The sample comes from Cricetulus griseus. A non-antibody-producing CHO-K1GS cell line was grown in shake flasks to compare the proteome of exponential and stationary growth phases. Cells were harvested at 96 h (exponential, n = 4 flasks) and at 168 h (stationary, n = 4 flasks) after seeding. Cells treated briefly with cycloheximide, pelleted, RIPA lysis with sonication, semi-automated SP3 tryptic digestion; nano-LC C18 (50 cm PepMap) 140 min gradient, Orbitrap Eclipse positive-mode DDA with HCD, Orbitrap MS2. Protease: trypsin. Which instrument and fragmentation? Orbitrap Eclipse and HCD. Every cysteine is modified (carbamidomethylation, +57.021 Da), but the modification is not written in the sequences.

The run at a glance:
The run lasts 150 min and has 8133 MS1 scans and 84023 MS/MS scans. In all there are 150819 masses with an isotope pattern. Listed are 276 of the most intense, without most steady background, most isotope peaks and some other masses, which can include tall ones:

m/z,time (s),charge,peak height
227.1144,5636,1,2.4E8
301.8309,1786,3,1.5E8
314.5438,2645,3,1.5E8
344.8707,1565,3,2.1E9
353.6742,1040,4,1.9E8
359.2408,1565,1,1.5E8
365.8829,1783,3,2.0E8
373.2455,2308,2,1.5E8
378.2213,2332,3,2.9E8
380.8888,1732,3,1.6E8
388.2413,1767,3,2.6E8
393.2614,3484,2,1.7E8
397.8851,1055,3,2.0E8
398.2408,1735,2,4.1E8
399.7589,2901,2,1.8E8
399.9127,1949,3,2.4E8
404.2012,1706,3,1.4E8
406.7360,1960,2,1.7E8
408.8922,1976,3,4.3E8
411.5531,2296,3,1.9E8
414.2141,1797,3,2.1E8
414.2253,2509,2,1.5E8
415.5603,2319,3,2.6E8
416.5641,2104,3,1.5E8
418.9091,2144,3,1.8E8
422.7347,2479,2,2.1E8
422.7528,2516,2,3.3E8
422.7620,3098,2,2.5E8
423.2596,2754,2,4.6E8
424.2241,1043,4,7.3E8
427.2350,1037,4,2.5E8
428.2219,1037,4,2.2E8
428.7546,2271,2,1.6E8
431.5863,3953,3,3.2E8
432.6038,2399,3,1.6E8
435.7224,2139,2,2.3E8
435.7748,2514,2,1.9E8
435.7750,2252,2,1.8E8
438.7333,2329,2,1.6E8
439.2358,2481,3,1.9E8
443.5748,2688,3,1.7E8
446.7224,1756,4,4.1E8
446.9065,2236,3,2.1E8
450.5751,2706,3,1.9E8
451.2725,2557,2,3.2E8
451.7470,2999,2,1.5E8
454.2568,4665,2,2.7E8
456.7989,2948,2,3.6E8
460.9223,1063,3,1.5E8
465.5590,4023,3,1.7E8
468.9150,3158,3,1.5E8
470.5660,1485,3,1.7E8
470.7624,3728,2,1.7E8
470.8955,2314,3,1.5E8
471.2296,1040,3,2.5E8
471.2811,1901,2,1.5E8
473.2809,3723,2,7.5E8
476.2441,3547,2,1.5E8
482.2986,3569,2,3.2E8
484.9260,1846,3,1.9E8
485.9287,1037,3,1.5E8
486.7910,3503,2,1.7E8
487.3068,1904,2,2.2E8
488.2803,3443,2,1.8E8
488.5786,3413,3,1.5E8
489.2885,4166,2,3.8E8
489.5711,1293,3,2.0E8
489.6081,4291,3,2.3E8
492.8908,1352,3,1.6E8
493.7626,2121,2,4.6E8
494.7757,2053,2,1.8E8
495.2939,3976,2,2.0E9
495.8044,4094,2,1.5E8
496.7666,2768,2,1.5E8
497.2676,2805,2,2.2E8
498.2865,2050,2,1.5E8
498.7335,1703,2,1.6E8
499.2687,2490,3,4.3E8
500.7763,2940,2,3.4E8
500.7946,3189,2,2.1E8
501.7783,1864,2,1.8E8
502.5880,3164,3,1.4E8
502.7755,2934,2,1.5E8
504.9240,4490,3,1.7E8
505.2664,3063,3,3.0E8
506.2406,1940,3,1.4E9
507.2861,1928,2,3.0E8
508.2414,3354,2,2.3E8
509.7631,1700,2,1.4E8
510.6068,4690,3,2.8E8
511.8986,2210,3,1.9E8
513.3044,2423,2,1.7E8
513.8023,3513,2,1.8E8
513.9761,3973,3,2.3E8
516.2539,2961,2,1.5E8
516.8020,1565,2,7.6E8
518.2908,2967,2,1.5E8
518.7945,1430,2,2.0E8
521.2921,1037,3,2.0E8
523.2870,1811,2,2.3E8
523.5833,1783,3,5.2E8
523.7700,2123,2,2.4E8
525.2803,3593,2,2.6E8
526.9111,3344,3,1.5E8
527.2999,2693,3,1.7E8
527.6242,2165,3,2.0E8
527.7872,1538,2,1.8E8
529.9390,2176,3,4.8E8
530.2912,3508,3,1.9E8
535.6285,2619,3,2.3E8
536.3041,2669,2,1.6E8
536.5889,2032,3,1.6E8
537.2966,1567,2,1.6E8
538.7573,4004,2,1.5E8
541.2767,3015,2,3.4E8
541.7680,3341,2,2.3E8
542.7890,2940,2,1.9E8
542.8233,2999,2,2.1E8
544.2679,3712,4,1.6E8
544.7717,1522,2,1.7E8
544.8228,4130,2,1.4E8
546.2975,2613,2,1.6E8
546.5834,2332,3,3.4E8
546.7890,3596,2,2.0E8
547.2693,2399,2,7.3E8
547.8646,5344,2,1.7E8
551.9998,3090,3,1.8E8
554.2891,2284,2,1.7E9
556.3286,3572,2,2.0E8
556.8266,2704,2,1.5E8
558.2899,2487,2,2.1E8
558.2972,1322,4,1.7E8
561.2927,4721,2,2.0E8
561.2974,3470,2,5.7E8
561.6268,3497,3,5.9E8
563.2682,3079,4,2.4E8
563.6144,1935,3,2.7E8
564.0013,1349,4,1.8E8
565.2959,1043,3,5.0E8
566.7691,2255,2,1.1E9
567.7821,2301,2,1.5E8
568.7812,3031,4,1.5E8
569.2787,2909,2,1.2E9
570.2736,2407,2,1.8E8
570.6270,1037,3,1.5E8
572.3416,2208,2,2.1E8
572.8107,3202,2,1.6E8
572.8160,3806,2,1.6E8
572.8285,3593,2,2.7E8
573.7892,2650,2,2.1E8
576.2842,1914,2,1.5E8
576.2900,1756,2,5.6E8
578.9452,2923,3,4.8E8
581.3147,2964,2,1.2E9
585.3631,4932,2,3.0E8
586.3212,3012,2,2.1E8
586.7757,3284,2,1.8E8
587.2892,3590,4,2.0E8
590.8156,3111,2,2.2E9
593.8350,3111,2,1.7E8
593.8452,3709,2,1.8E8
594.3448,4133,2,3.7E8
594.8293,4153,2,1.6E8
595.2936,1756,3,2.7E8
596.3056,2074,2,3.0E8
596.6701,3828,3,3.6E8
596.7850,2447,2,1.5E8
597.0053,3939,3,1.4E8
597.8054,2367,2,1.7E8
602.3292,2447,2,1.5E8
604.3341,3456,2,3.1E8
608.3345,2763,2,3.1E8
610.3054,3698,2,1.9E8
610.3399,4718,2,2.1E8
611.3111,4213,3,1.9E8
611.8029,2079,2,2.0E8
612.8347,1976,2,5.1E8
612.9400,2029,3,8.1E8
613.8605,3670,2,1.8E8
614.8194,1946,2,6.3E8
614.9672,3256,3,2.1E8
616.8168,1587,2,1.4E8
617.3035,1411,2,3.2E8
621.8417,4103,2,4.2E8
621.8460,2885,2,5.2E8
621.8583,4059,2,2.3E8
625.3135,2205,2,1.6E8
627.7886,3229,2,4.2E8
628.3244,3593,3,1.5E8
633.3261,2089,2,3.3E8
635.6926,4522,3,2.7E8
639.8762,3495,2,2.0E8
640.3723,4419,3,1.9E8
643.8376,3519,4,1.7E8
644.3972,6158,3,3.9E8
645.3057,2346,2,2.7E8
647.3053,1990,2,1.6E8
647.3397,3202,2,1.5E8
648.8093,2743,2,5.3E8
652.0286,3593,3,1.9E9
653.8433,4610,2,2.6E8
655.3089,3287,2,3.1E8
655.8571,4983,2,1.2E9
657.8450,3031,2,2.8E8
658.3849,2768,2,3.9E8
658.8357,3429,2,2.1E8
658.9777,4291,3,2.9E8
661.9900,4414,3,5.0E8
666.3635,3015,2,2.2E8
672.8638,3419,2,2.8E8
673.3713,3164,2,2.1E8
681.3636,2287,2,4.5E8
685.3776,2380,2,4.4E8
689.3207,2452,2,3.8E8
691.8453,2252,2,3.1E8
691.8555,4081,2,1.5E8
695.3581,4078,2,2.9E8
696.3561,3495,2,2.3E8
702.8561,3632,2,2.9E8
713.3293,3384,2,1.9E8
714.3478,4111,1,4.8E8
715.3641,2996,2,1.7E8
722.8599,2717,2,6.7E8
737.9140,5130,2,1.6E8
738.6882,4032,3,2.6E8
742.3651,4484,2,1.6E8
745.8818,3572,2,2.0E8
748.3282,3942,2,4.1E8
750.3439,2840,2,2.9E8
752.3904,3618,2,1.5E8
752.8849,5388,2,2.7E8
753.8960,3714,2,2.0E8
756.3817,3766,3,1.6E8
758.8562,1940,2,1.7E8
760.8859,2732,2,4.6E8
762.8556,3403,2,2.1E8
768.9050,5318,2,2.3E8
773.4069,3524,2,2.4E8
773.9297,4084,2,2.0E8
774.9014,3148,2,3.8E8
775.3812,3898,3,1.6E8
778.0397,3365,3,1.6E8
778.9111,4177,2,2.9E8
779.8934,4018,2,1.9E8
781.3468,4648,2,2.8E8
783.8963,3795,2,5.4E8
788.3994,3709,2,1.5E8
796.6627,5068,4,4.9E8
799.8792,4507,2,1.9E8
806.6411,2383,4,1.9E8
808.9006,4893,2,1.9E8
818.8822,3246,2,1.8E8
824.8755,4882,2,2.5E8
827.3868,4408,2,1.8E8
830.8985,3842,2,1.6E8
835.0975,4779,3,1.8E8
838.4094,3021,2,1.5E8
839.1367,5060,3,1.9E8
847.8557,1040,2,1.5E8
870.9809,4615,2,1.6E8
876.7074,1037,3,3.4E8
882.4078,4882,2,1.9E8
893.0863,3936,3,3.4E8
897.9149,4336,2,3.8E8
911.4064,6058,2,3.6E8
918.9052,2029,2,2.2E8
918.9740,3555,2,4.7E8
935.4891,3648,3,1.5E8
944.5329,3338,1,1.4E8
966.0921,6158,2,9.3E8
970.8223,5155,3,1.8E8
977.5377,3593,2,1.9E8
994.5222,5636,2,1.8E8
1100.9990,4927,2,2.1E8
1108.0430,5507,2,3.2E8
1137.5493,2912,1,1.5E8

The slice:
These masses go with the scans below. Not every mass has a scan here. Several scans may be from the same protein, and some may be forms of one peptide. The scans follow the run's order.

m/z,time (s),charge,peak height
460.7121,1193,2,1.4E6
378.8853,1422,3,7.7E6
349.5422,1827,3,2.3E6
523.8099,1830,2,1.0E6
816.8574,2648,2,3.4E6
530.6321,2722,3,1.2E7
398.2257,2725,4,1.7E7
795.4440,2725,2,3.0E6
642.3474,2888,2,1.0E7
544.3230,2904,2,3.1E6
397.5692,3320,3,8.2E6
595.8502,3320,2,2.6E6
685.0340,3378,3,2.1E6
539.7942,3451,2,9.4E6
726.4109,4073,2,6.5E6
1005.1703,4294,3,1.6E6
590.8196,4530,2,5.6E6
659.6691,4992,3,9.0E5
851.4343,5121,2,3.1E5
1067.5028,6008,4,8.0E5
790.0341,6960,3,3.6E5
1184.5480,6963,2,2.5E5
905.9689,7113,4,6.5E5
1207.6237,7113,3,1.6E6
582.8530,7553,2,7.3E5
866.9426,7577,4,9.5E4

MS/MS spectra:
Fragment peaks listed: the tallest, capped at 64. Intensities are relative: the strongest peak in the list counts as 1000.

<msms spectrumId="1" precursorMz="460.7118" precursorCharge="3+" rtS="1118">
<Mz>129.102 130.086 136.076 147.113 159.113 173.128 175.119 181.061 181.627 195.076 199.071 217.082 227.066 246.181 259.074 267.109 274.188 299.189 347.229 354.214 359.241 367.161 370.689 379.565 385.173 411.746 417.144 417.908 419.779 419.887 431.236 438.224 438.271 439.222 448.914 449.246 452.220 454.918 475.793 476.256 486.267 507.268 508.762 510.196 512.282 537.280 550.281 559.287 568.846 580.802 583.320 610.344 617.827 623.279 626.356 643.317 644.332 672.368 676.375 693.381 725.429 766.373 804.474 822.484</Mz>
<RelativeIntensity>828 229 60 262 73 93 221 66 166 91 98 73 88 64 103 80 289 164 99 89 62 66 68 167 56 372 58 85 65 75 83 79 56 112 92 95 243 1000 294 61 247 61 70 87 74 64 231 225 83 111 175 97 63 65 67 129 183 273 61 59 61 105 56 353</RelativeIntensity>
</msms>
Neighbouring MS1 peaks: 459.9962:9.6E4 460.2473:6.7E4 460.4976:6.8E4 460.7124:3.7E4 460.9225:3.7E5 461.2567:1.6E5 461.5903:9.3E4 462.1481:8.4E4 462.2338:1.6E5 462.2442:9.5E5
Call: no confident match

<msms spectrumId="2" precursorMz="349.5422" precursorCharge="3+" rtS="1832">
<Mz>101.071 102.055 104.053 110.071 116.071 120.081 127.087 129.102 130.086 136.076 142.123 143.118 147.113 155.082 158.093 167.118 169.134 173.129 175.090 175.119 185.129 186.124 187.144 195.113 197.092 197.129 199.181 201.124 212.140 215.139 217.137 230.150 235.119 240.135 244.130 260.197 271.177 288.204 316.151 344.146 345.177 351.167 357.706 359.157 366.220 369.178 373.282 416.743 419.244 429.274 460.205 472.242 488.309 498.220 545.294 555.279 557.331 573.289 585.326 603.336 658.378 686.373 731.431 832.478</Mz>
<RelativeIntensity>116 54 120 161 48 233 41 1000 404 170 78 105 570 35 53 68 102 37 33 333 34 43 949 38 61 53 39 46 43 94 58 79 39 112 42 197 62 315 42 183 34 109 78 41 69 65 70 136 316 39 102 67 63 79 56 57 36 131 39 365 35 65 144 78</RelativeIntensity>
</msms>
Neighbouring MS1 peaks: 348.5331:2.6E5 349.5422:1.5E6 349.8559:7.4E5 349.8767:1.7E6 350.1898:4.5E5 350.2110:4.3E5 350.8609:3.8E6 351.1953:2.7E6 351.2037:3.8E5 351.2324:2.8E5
Call: TLTKDDIIK - firm
From: Insulin-degrading enzyme (Ide, A0A9J7JGJ6)
Annotation: 147.113 y1; 260.197 y2; 373.282 y3; 187.144 y3^2; 488.309 y4; 603.336 y5; 731.431 y6; 366.220 y6^2; 832.478 y7; 416.743 y7^2; 215.139 b2; 129.102 y1-H2O; 130.086 y1-NH3; 585.326 y5-H2O; 357.706 y6-NH3^2; 197.129 b2-H2O; 344.146 int(DDI); 345.177 int(TKD); 359.157 int(KDD); 460.205 int(TKDD); 472.242 int(KDDI)

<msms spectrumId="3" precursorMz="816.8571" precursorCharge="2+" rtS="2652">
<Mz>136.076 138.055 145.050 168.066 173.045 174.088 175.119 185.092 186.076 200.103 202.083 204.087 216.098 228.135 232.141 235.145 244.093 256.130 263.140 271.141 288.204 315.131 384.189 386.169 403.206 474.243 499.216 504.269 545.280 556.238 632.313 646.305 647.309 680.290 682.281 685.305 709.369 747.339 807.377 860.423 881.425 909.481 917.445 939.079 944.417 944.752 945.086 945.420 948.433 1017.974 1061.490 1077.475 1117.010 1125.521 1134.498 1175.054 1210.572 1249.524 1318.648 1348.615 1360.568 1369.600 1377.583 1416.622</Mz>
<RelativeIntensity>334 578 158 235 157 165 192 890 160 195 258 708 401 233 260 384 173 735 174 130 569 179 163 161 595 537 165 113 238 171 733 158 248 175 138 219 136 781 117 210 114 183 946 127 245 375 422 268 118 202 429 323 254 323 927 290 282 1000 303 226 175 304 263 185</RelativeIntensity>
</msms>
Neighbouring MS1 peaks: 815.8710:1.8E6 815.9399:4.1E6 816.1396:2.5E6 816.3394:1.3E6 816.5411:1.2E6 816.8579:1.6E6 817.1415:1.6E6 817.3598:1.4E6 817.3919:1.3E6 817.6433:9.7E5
Call: (+42.01)-AAAQDGCGLDSAAGNGR - firm
From: Prefoldin subunit 3 (Vbp1, A0A061HZ44)
Annotation: 175.119 y1; 232.141 y2; 403.206 y4; 474.243 y5; 545.280 y6; 632.313 y7; 747.339 y8; 860.423 y9; 917.445 y10; 1077.475 y11; 1134.498 y12; 1249.524 y13; 1377.583 y14; 185.092 b2; 256.130 b3; 384.189 b4; 499.216 b5; 556.238 b6; 1360.568 y14-NH3; 680.290 y14-H2O^2; 228.135 a3; 200.103 int(AQ); 216.098 int(QD-CO); 244.093 int(QD); 271.141 int(AAQ); 315.131 int(AQD); 386.169 int(AAQD)

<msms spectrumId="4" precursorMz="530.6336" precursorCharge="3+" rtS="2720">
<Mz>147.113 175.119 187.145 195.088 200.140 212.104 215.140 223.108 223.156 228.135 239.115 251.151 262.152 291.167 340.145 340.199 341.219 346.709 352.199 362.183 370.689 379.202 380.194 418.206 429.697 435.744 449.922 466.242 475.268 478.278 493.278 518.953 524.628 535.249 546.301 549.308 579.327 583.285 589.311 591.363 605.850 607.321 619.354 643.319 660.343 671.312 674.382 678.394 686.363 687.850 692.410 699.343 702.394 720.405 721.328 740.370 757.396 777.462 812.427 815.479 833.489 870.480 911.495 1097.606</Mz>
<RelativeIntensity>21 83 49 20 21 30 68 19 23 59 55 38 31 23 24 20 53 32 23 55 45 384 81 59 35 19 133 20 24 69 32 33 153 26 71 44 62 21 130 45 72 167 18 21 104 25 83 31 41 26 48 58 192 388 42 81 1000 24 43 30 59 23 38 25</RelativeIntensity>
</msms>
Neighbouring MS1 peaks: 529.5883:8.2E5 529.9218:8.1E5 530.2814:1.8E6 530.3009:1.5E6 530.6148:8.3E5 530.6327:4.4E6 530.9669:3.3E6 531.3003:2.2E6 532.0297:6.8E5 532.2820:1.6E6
Call: ELHINIIPNKQDR - tentative; or ELHINLIPNKQDR - tentative
These differ only by I and L, which have the same mass.
From: Heat shock protein HSP 90-alpha (HSP90AA1, P46633)
Annotation under the best match: 175.119 y1; 418.206 y3; 546.301 y4; 660.343 y5; 757.396 y6; 379.202 y6^2; 870.480 y7; 435.744 y7^2; 1097.606 y9; 549.308 y9^2; 605.850 y10^2; 674.382 y11^2; 449.922 y11^3; 380.194 b3; 493.278 b4; 607.321 b5; 720.405 b6; 833.489 b7; 643.319 y5-NH3; 740.370 y6-NH3; 370.689 y6-NH3^2; 362.183 b3-H2O; 475.268 b4-H2O; 589.311 b5-H2O; 702.394 b6-H2O; 815.479 b7-H2O; 215.140 a2; 352.199 a3; 579.327 a5; 692.410 a6; 524.628 p-H2O^3; 200.140 int(IN-CO); 212.104 int(PN); 223.156 int(LH-CO); 228.135 int(IN); 251.151 int(LH); 340.199 int(PNK); 341.219 int(INI); 478.278 int(LHIN); 583.285 int(PNKQD)

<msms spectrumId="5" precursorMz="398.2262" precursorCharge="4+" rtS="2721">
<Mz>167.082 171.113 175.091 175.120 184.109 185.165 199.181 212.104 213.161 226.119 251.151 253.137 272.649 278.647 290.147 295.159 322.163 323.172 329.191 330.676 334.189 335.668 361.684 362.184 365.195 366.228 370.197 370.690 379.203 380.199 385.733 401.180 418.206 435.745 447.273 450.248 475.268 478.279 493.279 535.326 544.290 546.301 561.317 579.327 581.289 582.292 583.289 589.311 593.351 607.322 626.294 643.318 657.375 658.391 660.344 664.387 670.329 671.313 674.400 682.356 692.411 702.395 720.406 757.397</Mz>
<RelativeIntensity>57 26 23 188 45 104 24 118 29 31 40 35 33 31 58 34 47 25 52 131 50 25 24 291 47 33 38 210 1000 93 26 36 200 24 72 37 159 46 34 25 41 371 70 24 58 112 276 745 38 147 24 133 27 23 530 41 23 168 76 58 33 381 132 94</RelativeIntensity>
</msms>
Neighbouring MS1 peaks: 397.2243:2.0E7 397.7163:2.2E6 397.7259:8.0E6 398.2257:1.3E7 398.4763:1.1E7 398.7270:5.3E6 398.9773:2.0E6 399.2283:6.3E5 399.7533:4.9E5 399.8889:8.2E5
Call: ELHINIIPNKQDR - tentative; or ELHINLIPNKQDR - tentative
These differ only by I and L, which have the same mass.
From: Heat shock protein HSP 90-alpha (HSP90AA1, P46633)
Annotation under the best match: 175.120 y1; 290.147 y2; 418.206 y3; 546.301 y4; 660.344 y5; 330.676 y5^2; 757.397 y6; 379.203 y6^2; 253.137 y6^3; 435.745 y7^2; 493.279 b4; 607.322 b5; 720.406 b6; 401.180 y3-NH3; 643.318 y5-NH3; 322.163 y5-NH3^2; 370.197 y6-H2O^2; 370.690 y6-NH3^2; 362.184 b3-H2O; 475.268 b4-H2O; 589.311 b5-H2O; 295.159 b5-H2O^2; 702.395 b6-H2O; 579.327 a5; 692.411 a6; 184.109 int(PN-CO); 212.104 int(PN); 251.151 int(LH); 365.195 int(HIN); 478.279 int(LHIN); 583.289 int(PNKQD)

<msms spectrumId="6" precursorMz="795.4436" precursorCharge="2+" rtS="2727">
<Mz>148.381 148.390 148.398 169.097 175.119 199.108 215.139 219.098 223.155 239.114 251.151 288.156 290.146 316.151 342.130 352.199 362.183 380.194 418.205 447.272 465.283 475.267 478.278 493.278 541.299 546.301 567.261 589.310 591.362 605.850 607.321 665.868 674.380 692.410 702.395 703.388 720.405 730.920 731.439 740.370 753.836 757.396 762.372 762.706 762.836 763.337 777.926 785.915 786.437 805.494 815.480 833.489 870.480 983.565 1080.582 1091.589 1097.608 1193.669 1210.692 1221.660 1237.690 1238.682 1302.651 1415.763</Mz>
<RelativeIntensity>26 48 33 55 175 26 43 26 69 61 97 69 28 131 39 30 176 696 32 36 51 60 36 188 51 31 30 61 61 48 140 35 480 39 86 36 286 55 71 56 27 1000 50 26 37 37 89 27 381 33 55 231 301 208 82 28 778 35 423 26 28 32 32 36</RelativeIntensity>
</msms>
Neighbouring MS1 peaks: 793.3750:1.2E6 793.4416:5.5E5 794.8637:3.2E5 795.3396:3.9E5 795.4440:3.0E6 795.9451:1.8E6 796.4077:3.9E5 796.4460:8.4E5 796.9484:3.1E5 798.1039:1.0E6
Call: ELHINIIPNKQDR - tentative; or ELHINLIPNKQDR - tentative
These differ only by I and L, which have the same mass.
From: Heat shock protein HSP 90-alpha (HSP90AA1, P46633)
Annotation under the best match: 175.119 y1; 290.146 y2; 418.205 y3; 546.301 y4; 757.396 y6; 870.480 y7; 983.565 y8; 1097.608 y9; 1210.692 y10; 605.850 y10^2; 674.380 y11^2; 730.920 y12^2; 380.194 b3; 493.278 b4; 607.321 b5; 720.405 b6; 833.489 b7; 1415.763 b12; 740.370 y6-NH3; 1080.582 y9-NH3; 1193.669 y10-NH3; 665.868 y11-NH3^2; 362.183 b3-H2O; 475.267 b4-H2O; 589.310 b5-H2O; 702.395 b6-H2O; 815.480 b7-H2O; 215.139 a2; 352.199 a3; 465.283 a4; 692.410 a6; 805.494 a7; 786.437 p-H2O^2; 223.155 int(LH-CO); 251.151 int(LH); 478.278 int(LHIN)

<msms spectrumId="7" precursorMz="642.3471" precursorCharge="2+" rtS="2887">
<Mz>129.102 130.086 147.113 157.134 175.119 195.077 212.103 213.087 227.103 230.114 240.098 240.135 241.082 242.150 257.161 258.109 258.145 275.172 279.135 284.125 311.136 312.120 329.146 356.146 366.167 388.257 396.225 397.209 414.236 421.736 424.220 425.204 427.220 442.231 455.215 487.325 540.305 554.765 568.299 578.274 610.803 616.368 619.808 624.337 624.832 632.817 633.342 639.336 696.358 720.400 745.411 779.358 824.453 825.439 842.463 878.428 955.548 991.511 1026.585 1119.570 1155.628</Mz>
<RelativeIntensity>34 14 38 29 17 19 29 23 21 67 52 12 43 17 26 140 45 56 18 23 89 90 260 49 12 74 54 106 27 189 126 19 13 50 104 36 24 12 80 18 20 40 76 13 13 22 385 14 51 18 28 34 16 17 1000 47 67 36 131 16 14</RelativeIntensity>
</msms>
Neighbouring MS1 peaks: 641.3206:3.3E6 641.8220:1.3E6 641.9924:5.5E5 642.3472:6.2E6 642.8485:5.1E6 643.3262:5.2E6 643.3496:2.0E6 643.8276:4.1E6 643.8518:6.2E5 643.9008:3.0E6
Call: QEAIPEEVIQK - firm
From: Insulin-degrading enzyme (Ide, A0A9J7JGJ6)
Annotation: 147.113 y1; 275.172 y2; 388.257 y3; 487.325 y4; 616.368 y5; 745.411 y6; 842.463 y7; 421.736 y7^2; 955.548 y8; 1026.585 y9; 1155.628 y10; 258.109 b2; 329.146 b3; 442.231 b4; 129.102 y1-H2O; 130.086 y1-NH3; 257.161 y2-H2O; 258.145 y2-NH3; 824.453 y7-H2O; 825.439 y7-NH3; 240.098 b2-H2O; 241.082 b2-NH3; 311.136 b3-H2O; 312.120 b3-NH3; 424.220 b4-H2O; 425.204 b4-NH3; 779.358 b7-H2O; 878.428 b8-H2O; 991.511 b9-H2O; 1119.570 b10-H2O; 230.114 a2; 414.236 a4; 633.342 p-H2O^2; 227.103 int(PE); 242.150 int(IQ); 356.146 int(PEE); 455.215 int(PEEV); 568.299 int(PEEVI); 696.358 int(PEEVIQ)

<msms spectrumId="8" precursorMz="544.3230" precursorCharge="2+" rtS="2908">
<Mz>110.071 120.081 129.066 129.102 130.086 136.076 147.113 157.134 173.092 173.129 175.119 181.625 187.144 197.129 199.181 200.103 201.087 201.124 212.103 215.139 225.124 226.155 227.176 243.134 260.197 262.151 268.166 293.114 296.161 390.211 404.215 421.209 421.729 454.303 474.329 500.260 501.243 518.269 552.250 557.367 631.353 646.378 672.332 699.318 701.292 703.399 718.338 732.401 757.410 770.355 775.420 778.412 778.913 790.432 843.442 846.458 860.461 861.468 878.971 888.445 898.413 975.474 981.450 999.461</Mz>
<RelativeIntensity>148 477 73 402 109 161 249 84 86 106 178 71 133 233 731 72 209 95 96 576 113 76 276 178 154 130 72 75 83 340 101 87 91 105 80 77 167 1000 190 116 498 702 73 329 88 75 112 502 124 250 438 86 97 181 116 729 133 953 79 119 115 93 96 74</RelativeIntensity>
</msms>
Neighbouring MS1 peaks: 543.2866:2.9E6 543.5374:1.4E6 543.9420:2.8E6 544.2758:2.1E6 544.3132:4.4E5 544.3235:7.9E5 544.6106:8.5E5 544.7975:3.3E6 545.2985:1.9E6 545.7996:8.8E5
Call: LIASSLVAGEK - firm
From: GTPase-activating protein and VPS9 domain-containing protein 1 (Gapvd1, A0A8C2QG51)
Annotation: 147.113 y1; 404.215 y4; 703.399 y7; 790.432 y8; 861.468 y9; 227.176 b2; 129.102 y1-H2O; 130.086 y1-NH3; 199.181 a2
Apparently also in the isolation window: KYEMFAQTLQQSR [z=3] - 175.119 y1; 262.151 y2; 390.211 y3; 421.209 b3; 518.269 y4; 552.250 b4; 631.353 y5; 699.318 b5; 732.401 y6; 770.355 b6; 860.461 y7; 898.413 b7; 999.461 b8

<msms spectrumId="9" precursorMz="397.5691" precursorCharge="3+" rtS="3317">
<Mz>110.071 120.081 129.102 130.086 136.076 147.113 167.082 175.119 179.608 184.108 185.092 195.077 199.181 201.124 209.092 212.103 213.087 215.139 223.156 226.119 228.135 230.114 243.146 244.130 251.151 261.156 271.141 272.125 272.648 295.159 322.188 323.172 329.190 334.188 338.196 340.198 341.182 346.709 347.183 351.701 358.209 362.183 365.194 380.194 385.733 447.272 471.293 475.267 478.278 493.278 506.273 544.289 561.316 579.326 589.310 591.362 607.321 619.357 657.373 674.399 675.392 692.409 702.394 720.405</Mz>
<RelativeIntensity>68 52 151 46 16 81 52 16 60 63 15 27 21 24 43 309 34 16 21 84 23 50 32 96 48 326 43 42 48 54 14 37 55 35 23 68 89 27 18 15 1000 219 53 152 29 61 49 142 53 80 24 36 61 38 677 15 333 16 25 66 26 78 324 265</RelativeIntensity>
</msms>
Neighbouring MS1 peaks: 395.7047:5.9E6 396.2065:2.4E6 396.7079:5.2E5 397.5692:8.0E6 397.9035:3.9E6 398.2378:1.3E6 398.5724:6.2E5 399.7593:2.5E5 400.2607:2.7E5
Call: ELHINIIPNK - tentative; or ELHINLIPNK - tentative
These differ only by I and L, which have the same mass.
From: Heat shock protein HSP 90-alpha (HSP90AA1, P46633)
Annotation under the best match: 147.113 y1; 261.156 y2; 358.209 y3; 179.608 y3^2; 471.293 y4; 380.194 b3; 493.278 b4; 607.321 b5; 720.405 b6; 129.102 y1-H2O; 130.086 y1-NH3; 243.146 y2-H2O; 244.130 y2-NH3; 340.198 y3-H2O; 341.182 y3-NH3; 362.183 b3-H2O; 475.267 b4-H2O; 589.310 b5-H2O; 295.159 b5-H2O^2; 702.394 b6-H2O; 351.701 b6-H2O^2; 215.139 a2; 579.326 a5; 692.409 a6; 184.108 int(PN-CO); 212.103 int(PN); 223.156 int(LH-CO); 228.135 int(IN); 251.151 int(LH); 365.194 int(HIN); 478.278 int(LHIN); 110.071 Imm-H

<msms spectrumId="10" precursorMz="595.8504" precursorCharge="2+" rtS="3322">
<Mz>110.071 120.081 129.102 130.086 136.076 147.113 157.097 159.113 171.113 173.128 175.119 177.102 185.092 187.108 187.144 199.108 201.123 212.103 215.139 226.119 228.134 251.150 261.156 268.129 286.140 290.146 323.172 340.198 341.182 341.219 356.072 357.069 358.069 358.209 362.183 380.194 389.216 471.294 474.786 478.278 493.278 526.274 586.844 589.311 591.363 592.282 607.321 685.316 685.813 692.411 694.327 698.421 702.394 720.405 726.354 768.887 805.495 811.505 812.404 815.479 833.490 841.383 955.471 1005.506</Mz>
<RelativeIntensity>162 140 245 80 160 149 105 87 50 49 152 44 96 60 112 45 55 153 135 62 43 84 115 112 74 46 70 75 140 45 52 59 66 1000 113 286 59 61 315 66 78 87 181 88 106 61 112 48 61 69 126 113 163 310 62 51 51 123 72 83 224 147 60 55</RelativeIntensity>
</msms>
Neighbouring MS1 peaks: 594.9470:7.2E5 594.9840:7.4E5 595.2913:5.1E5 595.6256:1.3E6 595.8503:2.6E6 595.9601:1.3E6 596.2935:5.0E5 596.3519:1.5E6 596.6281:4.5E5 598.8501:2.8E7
Call: ELHINIIPNK - tentative; or ELHINLIPNK - tentative
These differ only by I and L, which have the same mass.
From: Heat shock protein HSP 90-alpha (HSP90AA1, P46633)
Annotation under the best match: 147.113 y1; 261.156 y2; 358.209 y3; 471.294 y4; 698.421 y6; 811.505 y7; 474.786 y8^2; 380.194 b3; 493.278 b4; 607.321 b5; 720.405 b6; 833.490 b7; 129.102 y1-H2O; 130.086 y1-NH3; 340.198 y3-H2O; 341.182 y3-NH3; 362.183 b3-H2O; 589.311 b5-H2O; 702.394 b6-H2O; 815.479 b7-H2O; 215.139 a2; 692.411 a6; 805.495 a7; 586.844 p-H2O^2; 212.103 int(PN); 228.134 int(IN); 251.150 int(LH); 341.219 int(INI); 478.278 int(LHIN); 110.071 Imm-H

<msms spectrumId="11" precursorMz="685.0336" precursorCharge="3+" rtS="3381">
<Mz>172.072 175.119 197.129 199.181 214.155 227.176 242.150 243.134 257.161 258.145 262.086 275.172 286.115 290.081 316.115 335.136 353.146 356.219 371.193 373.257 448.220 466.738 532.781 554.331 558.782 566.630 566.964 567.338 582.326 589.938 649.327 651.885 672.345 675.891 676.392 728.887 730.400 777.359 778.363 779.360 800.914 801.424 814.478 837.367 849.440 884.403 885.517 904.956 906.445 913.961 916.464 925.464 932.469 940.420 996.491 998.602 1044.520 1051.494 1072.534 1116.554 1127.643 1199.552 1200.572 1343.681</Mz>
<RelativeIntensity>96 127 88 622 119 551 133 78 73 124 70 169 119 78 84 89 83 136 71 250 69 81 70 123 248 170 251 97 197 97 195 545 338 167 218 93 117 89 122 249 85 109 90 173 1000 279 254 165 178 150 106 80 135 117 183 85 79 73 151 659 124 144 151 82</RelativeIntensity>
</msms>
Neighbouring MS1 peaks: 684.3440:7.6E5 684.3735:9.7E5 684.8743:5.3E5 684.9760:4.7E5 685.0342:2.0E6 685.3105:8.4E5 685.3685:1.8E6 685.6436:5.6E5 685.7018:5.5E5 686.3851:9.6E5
Call: LLEPGSLGGIPSPSKSEEQK - good
From: Mitochondrial import inner membrane translocase subunit TIM22 (Timm22, G3HTH2)
Annotation: 275.172 y2; 932.469 y8; 466.738 y8^2; 1116.554 y10; 558.782 y10^2; 1343.681 y13; 672.345 y13^2; 728.887 y14^2; 800.914 y16^2; 849.440 y17^2; 566.630 y17^3; 913.961 y18^2; 227.176 b2; 356.219 b3; 257.161 y2-H2O; 258.145 y2-NH3; 904.956 y18-H2O^2; 199.181 a2; 243.134 int(LE); 566.964 y17^3 isotope

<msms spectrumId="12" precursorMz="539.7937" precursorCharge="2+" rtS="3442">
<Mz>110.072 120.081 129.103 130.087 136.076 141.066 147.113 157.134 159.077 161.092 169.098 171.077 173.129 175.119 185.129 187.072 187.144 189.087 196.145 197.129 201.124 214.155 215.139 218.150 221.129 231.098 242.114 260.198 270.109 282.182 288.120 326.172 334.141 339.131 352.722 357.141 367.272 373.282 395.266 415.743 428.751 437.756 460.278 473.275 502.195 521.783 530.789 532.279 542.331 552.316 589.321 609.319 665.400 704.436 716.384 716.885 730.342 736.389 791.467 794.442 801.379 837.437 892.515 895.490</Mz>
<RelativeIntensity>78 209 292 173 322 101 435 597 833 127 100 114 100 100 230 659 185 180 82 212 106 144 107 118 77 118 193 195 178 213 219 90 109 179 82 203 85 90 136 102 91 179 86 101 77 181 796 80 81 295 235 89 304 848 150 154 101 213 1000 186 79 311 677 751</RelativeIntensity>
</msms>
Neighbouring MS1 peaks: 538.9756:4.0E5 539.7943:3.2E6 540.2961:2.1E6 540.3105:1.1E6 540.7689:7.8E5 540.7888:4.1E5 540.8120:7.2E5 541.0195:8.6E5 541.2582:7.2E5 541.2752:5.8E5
Call: DATSYPALIK - firm
From: Insulin-degrading enzyme (Ide, A0A9J7JGJ6)
Annotation: 147.113 y1; 260.198 y2; 373.282 y3; 704.436 y6; 352.722 y6^2; 791.467 y7; 892.515 y8; 187.072 b2; 288.120 b3; 129.103 y1-H2O; 130.087 y1-NH3; 437.756 y8-H2O^2; 473.275 y9-H2O^2; 270.109 b3-H2O; 357.141 b4-H2O; 801.379 b8-H2O; 159.077 a2; 530.789 p-H2O^2; 157.134 int(AL-CO); 161.092 int(TS-CO); 169.098 int(PA); 171.077 int(TS-H2O); 185.129 int(AL); 189.087 int(TS); 282.182 int(PAL); 395.266 int(PALI); 136.076 Imm-Y

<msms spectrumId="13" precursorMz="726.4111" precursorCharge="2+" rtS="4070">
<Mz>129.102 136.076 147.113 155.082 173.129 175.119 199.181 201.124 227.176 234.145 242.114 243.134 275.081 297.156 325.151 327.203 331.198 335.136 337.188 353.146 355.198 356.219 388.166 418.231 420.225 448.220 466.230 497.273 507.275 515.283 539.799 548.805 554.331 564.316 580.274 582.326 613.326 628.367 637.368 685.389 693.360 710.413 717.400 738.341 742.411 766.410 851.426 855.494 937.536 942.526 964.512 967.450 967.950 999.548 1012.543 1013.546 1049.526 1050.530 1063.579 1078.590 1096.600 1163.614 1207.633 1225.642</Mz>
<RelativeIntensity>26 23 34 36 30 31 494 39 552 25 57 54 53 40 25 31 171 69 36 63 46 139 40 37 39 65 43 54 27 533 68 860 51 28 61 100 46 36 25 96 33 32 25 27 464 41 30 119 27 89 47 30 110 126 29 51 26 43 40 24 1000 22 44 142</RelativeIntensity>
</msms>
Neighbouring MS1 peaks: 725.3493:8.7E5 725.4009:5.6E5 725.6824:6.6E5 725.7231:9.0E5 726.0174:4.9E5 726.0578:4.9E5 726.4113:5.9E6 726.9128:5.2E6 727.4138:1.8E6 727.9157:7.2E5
Relative to scan 11, this peptide measures about 601.27 Da lighter. Recurring here: that scan's b2 and b3. Moved by the same mass, divided by the ion's charge: scan 11's y8 to 331.198 (y3 here), y10 to 515.283 (y5 here), y13 to 742.411 (y8 here), y17^2 to 548.805 (y12^2 here), y18^2 to 613.326 (y13^2 here).
Call: LLEPGSLGGIPSPSK - firm
From: Mitochondrial import inner membrane translocase subunit TIM22 (Timm22, G3HTH2)
Annotation: 147.113 y1; 234.145 y2; 331.198 y3; 418.231 y4; 515.283 y5; 628.367 y6; 685.389 y7; 742.411 y8; 855.494 y9; 942.526 y10; 999.548 y11; 1096.600 y12; 548.805 y12^2; 1225.642 y13; 613.326 y13^2; 227.176 b2; 356.219 b3; 710.413 b7; 937.536 b10; 129.102 y1-H2O; 497.273 y5-H2O; 1078.590 y12-H2O; 539.799 y12-H2O^2; 1207.633 y13-H2O; 199.181 a2; 717.400 p-H2O^2; 155.082 int(PG); 173.129 int(SL-CO); 201.124 int(SL); 242.114 int(PGS); 243.134 int(LE); 355.198 int(PGSL)

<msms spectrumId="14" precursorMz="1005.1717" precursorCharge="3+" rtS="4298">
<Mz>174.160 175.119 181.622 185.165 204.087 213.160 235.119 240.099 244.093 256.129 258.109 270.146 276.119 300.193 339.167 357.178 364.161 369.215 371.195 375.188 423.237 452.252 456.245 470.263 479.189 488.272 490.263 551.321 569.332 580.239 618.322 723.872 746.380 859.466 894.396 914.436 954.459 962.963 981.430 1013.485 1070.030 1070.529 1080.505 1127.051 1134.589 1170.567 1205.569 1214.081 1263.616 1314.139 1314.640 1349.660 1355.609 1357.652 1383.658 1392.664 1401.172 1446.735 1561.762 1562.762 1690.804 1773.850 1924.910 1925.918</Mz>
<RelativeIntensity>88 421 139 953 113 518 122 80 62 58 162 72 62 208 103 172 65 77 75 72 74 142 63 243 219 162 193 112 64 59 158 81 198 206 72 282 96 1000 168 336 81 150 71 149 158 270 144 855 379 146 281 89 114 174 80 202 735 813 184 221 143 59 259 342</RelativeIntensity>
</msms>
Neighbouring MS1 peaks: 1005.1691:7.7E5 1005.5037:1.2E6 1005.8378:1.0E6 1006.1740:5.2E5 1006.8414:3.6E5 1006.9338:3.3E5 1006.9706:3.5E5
Call: LVSSTVSSNITPHEDPSQQFLQQSLDR - firm
From: Integrator complex subunit 4 (A0A8C2MEJ2)
Annotation: 175.119 y1; 490.263 y4; 618.322 y5; 746.380 y6; 859.466 y7; 1134.589 y9; 1446.735 y12; 723.872 y12^2; 1561.762 y13; 1690.804 y14; 914.436 y15^2; 1924.910 y16; 962.963 y16^2; 1013.485 y17^2; 1070.030 y18^2; 1127.051 y19^2; 1170.567 y20^2; 1214.081 y21^2; 1263.616 y22^2; 1314.139 y23^2; 1357.652 y24^2; 1401.172 y25^2; 213.160 b2; 300.193 b3; 488.272 b5; 1205.569 y21-NH3^2; 1392.664 y25-NH3^2; 369.215 b4-H2O; 470.263 b5-H2O; 569.332 b6-H2O; 185.165 a2; 235.119 int(PH); 258.109 int(SST-H2O); 276.119 int(SST); 364.161 int(PHE); 375.188 int(VSST); 479.189 int(PHED); 1070.529 y18^2 isotope; 1314.640 y23^2 isotope; 1562.762 y13 isotope; 1925.918 y16 isotope

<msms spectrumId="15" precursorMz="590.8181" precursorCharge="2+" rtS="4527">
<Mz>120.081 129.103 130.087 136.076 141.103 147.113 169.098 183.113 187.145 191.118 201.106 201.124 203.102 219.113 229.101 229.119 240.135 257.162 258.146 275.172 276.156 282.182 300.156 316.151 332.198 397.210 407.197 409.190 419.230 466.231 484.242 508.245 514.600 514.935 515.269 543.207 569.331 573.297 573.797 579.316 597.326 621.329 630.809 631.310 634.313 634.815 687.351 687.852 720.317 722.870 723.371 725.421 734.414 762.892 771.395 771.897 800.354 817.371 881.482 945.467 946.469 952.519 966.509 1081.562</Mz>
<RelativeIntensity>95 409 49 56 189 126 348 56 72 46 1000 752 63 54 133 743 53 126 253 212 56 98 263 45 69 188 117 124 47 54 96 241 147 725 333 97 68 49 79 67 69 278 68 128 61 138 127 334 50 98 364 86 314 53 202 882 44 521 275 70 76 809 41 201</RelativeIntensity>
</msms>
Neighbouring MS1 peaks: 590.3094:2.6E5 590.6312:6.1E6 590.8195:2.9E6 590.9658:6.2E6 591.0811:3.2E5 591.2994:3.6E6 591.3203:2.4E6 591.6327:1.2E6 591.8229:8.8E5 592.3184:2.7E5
Call: VEAFLLTMEK - firm
From: Insulin-degrading enzyme (Ide, A0A9J7JGJ6)
Annotation: 147.113 y1; 276.156 y2; 407.197 y3; 508.245 y4; 621.329 y5; 734.414 y6; 881.482 y7; 952.519 y8; 1081.562 y9; 229.119 b2; 300.156 b3; 129.103 y1-H2O; 130.087 y1-NH3; 258.146 y2-H2O; 201.124 a2; 332.198 int(AFL); 120.081 Imm-F

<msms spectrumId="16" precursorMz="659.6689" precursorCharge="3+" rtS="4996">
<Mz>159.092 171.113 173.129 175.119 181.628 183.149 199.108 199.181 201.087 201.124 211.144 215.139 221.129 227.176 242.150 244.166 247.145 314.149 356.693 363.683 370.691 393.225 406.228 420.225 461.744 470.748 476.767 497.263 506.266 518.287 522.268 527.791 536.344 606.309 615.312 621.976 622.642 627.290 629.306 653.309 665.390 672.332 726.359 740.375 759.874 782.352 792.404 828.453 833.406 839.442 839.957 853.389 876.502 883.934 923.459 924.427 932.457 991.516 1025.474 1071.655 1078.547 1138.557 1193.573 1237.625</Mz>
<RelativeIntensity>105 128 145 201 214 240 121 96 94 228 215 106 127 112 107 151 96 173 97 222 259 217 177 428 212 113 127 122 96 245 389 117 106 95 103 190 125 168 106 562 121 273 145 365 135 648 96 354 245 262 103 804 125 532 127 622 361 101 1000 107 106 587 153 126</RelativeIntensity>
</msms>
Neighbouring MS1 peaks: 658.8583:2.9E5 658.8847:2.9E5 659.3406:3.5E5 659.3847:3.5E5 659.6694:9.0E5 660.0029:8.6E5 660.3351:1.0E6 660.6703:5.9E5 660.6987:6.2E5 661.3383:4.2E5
Call: LPTFGSHVLTAAEMEAFR - firm
From: GTPase-activating protein and VPS9 domain-containing protein 1 (Gapvd1, A0A8C2QG51)
Annotation: 175.119 y1; 393.225 y3; 522.268 y4; 653.309 y5; 782.352 y6; 853.389 y7; 924.427 y8; 1025.474 y9; 1138.557 y10; 1237.625 y11; 759.874 y14^2; 833.406 y15^2; 883.934 y16^2; 932.457 y17^2; 621.976 y17^3; 211.144 b2; 740.375 b7; 370.691 b7^2; 839.442 b8; 420.225 b8^2; 476.767 b9^2; 923.459 y17-H2O^2; 518.287 b10-H2O^2; 183.149 a2; 171.113 int(PT-CO); 199.108 int(PT); 201.087 int(AE); 215.139 int(LT); 627.290 int(PTFGSH)

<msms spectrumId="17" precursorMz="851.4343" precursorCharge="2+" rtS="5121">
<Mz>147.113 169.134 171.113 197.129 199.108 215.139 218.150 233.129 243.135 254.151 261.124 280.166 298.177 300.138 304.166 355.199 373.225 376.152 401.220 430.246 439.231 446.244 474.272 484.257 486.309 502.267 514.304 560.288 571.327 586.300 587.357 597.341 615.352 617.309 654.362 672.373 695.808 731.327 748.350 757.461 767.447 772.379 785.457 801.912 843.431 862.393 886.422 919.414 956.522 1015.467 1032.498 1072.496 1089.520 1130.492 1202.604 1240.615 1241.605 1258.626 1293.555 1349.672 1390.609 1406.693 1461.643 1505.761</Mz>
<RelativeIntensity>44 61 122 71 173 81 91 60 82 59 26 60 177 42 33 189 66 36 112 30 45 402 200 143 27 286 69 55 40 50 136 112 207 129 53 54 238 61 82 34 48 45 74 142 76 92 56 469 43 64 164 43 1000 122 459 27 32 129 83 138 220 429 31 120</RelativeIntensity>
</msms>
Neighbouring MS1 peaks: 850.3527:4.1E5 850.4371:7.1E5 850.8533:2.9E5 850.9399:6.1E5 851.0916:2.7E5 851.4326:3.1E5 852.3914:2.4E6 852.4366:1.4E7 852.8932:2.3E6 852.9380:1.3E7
Call: SWALEEWKEGLPTR - tentative
From: Centromere protein F isoform X1 (Cenpf, A0A061I552), if the peptide is right
Annotation: 373.225 y3; 486.309 y4; 672.373 y6; 654.362 y6-H2O
Apparently also in the isolation window: ELAPYDENWFYTR [z=2] - 243.135 b2; 439.231 y3; 586.300 y4; 772.379 y5; 886.422 y6; 1015.467 y7; 1130.492 y8; 1293.555 y9; 1390.609 y10; 1461.643 y11

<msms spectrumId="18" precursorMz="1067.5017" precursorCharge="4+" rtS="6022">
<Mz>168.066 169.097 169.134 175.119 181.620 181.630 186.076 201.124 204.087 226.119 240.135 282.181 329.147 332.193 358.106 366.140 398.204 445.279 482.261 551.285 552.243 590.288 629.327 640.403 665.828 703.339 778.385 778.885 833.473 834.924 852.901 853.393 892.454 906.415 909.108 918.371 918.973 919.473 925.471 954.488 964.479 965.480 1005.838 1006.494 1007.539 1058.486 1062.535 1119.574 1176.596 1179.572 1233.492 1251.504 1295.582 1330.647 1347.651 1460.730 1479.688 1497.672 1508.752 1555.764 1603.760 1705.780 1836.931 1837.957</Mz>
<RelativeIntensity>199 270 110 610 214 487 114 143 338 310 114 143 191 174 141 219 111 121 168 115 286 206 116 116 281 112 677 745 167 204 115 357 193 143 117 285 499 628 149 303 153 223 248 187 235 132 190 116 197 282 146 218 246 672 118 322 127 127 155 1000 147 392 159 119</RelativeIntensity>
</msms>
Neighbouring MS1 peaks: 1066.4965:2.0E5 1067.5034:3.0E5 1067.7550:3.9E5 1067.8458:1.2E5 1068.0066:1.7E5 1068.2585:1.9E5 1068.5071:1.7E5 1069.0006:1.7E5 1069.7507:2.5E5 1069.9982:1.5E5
Call: EMDSCPVVGEFPPQNDIN(+0.98)LSEAPALPQPEVVHNMTEFK - tentative; or EMDSCPVVGEFPPQN(+0.98)DINLSEAPALPQPEVVHNMTEFK - speculative
The doubt is over which residue is modified.
From: Insulin-degrading enzyme (Ide, A0A9J7JGJ6)
Annotation under the best match: 906.415 y7; 1330.647 y11; 665.828 y11^2; 1555.764 y13; 778.385 y13^2; 834.924 y14^2; 1836.931 y16; 918.973 y16^2; 954.488 y17^2; 1062.535 y19^2; 1176.596 y21^2; 1347.651 y24^2; 1508.752 y27^2; 918.371 b8; 1251.504 b11; 358.106 b3-H2O; 1233.492 b11-H2O; 240.135 int(APA); 282.181 int(PAL); 482.261 int(PVVGE); 551.285 int(PQPEV); 552.243 int(PPQND); 629.327 int(PVVGEF); 778.885 y13^2 isotope; 919.473 y16^2 isotope

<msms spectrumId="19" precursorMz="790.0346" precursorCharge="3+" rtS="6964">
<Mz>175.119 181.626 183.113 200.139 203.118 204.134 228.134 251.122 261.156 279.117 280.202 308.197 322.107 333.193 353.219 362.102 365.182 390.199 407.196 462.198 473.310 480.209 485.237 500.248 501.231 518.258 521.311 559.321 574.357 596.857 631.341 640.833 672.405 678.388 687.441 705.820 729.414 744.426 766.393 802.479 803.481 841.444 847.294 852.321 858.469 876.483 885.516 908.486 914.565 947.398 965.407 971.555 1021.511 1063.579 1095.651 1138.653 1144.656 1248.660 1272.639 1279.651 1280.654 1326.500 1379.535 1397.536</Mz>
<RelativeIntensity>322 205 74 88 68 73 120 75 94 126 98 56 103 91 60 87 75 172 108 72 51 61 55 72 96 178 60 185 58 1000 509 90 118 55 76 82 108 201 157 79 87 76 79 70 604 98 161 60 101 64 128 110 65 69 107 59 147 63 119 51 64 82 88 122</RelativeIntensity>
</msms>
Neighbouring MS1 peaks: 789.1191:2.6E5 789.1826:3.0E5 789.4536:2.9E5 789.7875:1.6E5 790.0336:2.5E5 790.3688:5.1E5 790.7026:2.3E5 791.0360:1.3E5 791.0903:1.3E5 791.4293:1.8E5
Call: TSGFSPDCIMDDAINILQNEK - firm
From: Integrator complex subunit 4 (A0A8C2MEJ2)
Annotation: 390.199 y3; 518.258 y4; 631.341 y5; 744.426 y6; 858.469 y7; 971.555 y8; 1272.639 y11; 480.209 b5; 852.321 b8; 965.407 b9; 1326.500 b12; 1397.536 b13; 500.248 y4-H2O; 501.231 y4-NH3; 251.122 y4-NH3^2; 841.444 y7-NH3; 462.198 b5-H2O; 947.398 b9-H2O; 1379.535 b13-H2O; 362.102 int(MDD); 485.237 int(LQNE)

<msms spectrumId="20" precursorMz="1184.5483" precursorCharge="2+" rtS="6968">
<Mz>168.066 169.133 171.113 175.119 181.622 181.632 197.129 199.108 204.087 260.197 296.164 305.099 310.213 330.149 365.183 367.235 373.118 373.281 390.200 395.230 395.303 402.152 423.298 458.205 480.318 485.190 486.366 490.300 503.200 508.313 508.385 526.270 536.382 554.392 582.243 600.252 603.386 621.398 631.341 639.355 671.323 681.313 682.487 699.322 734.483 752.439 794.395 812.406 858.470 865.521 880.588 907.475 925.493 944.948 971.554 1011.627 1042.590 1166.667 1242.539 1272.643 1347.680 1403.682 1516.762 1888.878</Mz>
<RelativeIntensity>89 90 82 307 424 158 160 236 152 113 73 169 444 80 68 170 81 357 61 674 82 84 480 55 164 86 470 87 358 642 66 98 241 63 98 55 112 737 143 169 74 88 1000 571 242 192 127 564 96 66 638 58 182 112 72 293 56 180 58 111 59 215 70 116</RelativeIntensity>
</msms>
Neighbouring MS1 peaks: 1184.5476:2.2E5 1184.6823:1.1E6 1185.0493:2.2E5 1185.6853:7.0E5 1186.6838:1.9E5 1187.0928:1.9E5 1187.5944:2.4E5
Same neutral mass as scan 19, at another charge and at about the same time. Shared peaks include scan 19's y3, y5, y7, y8 and y11.
Call: TSGFSPDCIMDDAINILQNEK - good
From: Integrator complex subunit 4 (A0A8C2MEJ2)
Annotation: 390.200 y3; 631.341 y5; 858.470 y7; 971.554 y8; 1042.590 y9; 1272.643 y11; 1403.682 y12; 1516.762 y13; 1888.878 y16; 944.948 y16^2

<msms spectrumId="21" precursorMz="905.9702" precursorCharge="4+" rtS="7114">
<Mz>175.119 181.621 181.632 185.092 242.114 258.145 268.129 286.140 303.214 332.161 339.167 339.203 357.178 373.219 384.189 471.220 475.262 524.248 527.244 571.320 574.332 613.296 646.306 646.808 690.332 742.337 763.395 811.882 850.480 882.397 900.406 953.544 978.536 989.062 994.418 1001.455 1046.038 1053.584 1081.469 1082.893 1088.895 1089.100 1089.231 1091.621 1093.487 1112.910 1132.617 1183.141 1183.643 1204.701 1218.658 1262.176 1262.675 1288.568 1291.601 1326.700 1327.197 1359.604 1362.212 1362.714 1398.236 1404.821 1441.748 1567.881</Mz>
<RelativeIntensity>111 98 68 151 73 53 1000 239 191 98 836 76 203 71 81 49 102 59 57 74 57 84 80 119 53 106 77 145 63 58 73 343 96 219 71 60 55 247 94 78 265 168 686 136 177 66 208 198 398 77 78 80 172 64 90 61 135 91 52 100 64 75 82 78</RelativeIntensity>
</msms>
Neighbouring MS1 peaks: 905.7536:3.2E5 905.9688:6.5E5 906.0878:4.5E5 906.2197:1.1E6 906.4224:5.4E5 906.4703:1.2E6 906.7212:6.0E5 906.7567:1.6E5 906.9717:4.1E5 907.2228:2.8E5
Call: (+42.01)-AATAPSAGASAAESATSAEAPLQYSLLLQYLVGDKR - firm
From: Mitochondrial import inner membrane translocase subunit TIM22 (Timm22, G3HTH2)
Annotation: 175.119 y1; 303.214 y2; 475.262 y4; 574.332 y5; 850.480 y7; 978.536 y8; 1091.621 y9; 1204.701 y10; 1404.821 y12; 1567.881 y13; 953.544 y16^2; 989.062 y17^2; 1053.584 y18^2; 1089.100 y19^2; 1132.617 y20^2; 1183.141 y21^2; 1218.658 y22^2; 1262.176 y23^2; 1326.700 y24^2; 1362.212 y25^2; 1088.895 y32^3; 185.092 b2; 286.140 b3; 357.178 b4; 268.129 b3-H2O; 339.167 b4-H2O; 258.145 a3; 339.203 int(PLQ); 384.189 int(PSAGA); 471.220 int(PSAGAS); 1089.231 y32^3 isotope; 1183.643 y21^2 isotope; 1262.675 y23^2 isotope; 1327.197 y24^2 isotope; 1362.714 y25^2 isotope

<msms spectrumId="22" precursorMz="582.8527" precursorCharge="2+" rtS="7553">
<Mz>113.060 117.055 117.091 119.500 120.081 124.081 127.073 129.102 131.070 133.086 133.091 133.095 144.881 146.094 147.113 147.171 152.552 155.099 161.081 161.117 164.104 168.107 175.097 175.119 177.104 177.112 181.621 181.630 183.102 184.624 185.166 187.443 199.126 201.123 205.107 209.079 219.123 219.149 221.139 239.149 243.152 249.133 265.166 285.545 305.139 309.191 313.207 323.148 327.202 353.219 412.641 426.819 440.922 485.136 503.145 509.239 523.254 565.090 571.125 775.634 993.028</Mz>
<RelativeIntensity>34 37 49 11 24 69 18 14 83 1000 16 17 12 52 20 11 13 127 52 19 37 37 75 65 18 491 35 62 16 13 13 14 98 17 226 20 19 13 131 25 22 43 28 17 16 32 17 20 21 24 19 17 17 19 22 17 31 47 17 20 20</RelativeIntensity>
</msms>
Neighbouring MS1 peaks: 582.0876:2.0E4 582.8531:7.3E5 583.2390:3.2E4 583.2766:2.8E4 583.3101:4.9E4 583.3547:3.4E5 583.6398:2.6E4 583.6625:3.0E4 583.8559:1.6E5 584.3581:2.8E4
Call: not identified

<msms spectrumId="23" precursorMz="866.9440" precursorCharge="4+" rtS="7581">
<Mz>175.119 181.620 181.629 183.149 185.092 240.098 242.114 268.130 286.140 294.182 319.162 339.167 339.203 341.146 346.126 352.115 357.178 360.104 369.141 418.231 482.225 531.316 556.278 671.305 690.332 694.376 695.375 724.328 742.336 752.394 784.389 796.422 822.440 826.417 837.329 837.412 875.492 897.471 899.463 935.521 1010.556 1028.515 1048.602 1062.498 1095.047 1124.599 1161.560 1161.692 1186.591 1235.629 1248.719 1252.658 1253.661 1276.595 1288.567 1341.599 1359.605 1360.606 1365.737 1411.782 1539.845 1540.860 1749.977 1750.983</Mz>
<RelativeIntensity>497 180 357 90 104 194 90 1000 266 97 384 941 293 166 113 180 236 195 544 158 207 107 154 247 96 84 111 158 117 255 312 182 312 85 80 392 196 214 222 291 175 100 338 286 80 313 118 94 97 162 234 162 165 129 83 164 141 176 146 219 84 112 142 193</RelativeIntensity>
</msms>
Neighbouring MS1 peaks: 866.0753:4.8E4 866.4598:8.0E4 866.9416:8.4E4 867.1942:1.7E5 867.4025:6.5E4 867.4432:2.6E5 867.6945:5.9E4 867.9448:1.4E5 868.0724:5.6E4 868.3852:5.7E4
Relative to scan 21, the neutral mass is about 156.10 Da lighter. Shared peaks include scan 21's b2, b3 and b4. Shifted by that mass: scan 21's y4 to 319.162 (y3 here), y5 to 418.231 (y4 here), y7 to 694.376 (y6 here), y8 to 822.440 (y7 here), y9 to 935.521 (y8 here).
Call: (+42.01)-AATAPSAGASAAESATSAEAPLQYSLLLQYLVGDK - good
From: Mitochondrial import inner membrane translocase subunit TIM22 (Timm22, G3HTH2)
Annotation: 319.162 y3; 418.231 y4; 531.316 y5; 694.376 y6; 822.440 y7; 935.521 y8; 1048.602 y9; 1161.692 y10; 1248.719 y11; 1411.782 y12; 1539.845 y13; 1749.977 y15; 875.492 y15^2; 185.092 b2; 286.140 b3; 357.178 b4; 268.130 b3-H2O; 339.167 b4-H2O; 339.203 int(PLQ); 1540.860 y13 isotope; 1750.983 y15 isotope

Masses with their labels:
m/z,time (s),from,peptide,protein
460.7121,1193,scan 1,unassigned,-
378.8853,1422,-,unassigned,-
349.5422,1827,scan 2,TLTKDDIIK,Ide
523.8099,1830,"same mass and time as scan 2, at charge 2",TLTKDDIIK,Ide
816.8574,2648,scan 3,(+42.01)-AAAQDGCGLDSAAGNGR,Vbp1
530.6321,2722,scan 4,ELHINIIPNKQDR (I or L uncertain),HSP90AA1
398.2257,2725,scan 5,ELHINIIPNKQDR (I or L uncertain),HSP90AA1
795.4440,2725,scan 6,ELHINIIPNKQDR (I or L uncertain),HSP90AA1
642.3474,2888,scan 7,QEAIPEEVIQK,Ide
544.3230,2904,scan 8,LIASSLVAGEK,Gapvd1
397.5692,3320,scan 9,ELHINIIPNK (I or L uncertain),HSP90AA1
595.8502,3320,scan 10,ELHINIIPNK (I or L uncertain),HSP90AA1
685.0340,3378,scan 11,LLEPGSLGGIPSPSKSEEQK,Timm22
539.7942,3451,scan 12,DATSYPALIK,Ide
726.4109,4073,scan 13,LLEPGSLGGIPSPSK,Timm22
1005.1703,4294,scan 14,LVSSTVSSNITPHEDPSQQFLQQSLDR,Integrator complex subunit 4 (A0A8C2MEJ2)
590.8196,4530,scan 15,VEAFLLTMEK,Ide
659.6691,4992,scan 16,LPTFGSHVLTAAEMEAFR,Gapvd1
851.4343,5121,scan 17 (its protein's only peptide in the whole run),SWALEEWKEGLPTR (uncertain),"Cenpf, if the peptide is right (rests on one peptide)"
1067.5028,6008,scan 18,EMDSCPVVGEFPPQNDIN(+0.98)LSEAPALPQPEVVHNMTEFK (site uncertain),Ide
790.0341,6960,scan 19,TSGFSPDCIMDDAINILQNEK,Integrator complex subunit 4 (A0A8C2MEJ2)
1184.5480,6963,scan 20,TSGFSPDCIMDDAINILQNEK,Integrator complex subunit 4 (A0A8C2MEJ2)
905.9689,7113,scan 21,(+42.01)-AATAPSAGASAAESATSAEAPLQYSLLLQYLVGDKR,Timm22
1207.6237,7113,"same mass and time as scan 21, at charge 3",(+42.01)-AATAPSAGASAAESATSAEAPLQYSLLLQYLVGDKR,Timm22
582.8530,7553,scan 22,unassigned,-
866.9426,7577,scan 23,(+42.01)-AATAPSAGASAAESATSAEAPLQYSLLLQYLVGDK,Timm22

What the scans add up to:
- Scans 2, 7, 12, 15 and 18: 5 peptides of Insulin-degrading enzyme (Ide, A0A9J7JGJ6). These scans cover residues 503-513, 544-553, 864-873, 931-939 and 963-1000 of its 1020 residues.
- Scans 4, 5, 6, 9 and 10: 2 peptides of Heat shock protein HSP 90-alpha (HSP90AA1, P46633). These scans cover residues 75-87 of its 733 residues.
- Scans 8 and 16: 2 peptides of GTPase-activating protein and VPS9 domain-containing protein 1 (Gapvd1, A0A8C2QG51). These scans cover residues 109-119 and 898-915 of its 1485 residues.
- Scans 11, 13, 21 and 23: 4 peptides of Mitochondrial import inner membrane translocase subunit TIM22 (Timm22, G3HTH2). These scans cover residues 2-37 and 41-60 of its 194 residues.
- Scans 14, 19 and 20: 2 peptides of Integrator complex subunit 4 (A0A8C2MEJ2). These scans cover residues 103-123 and 595-621 of its 984 residues.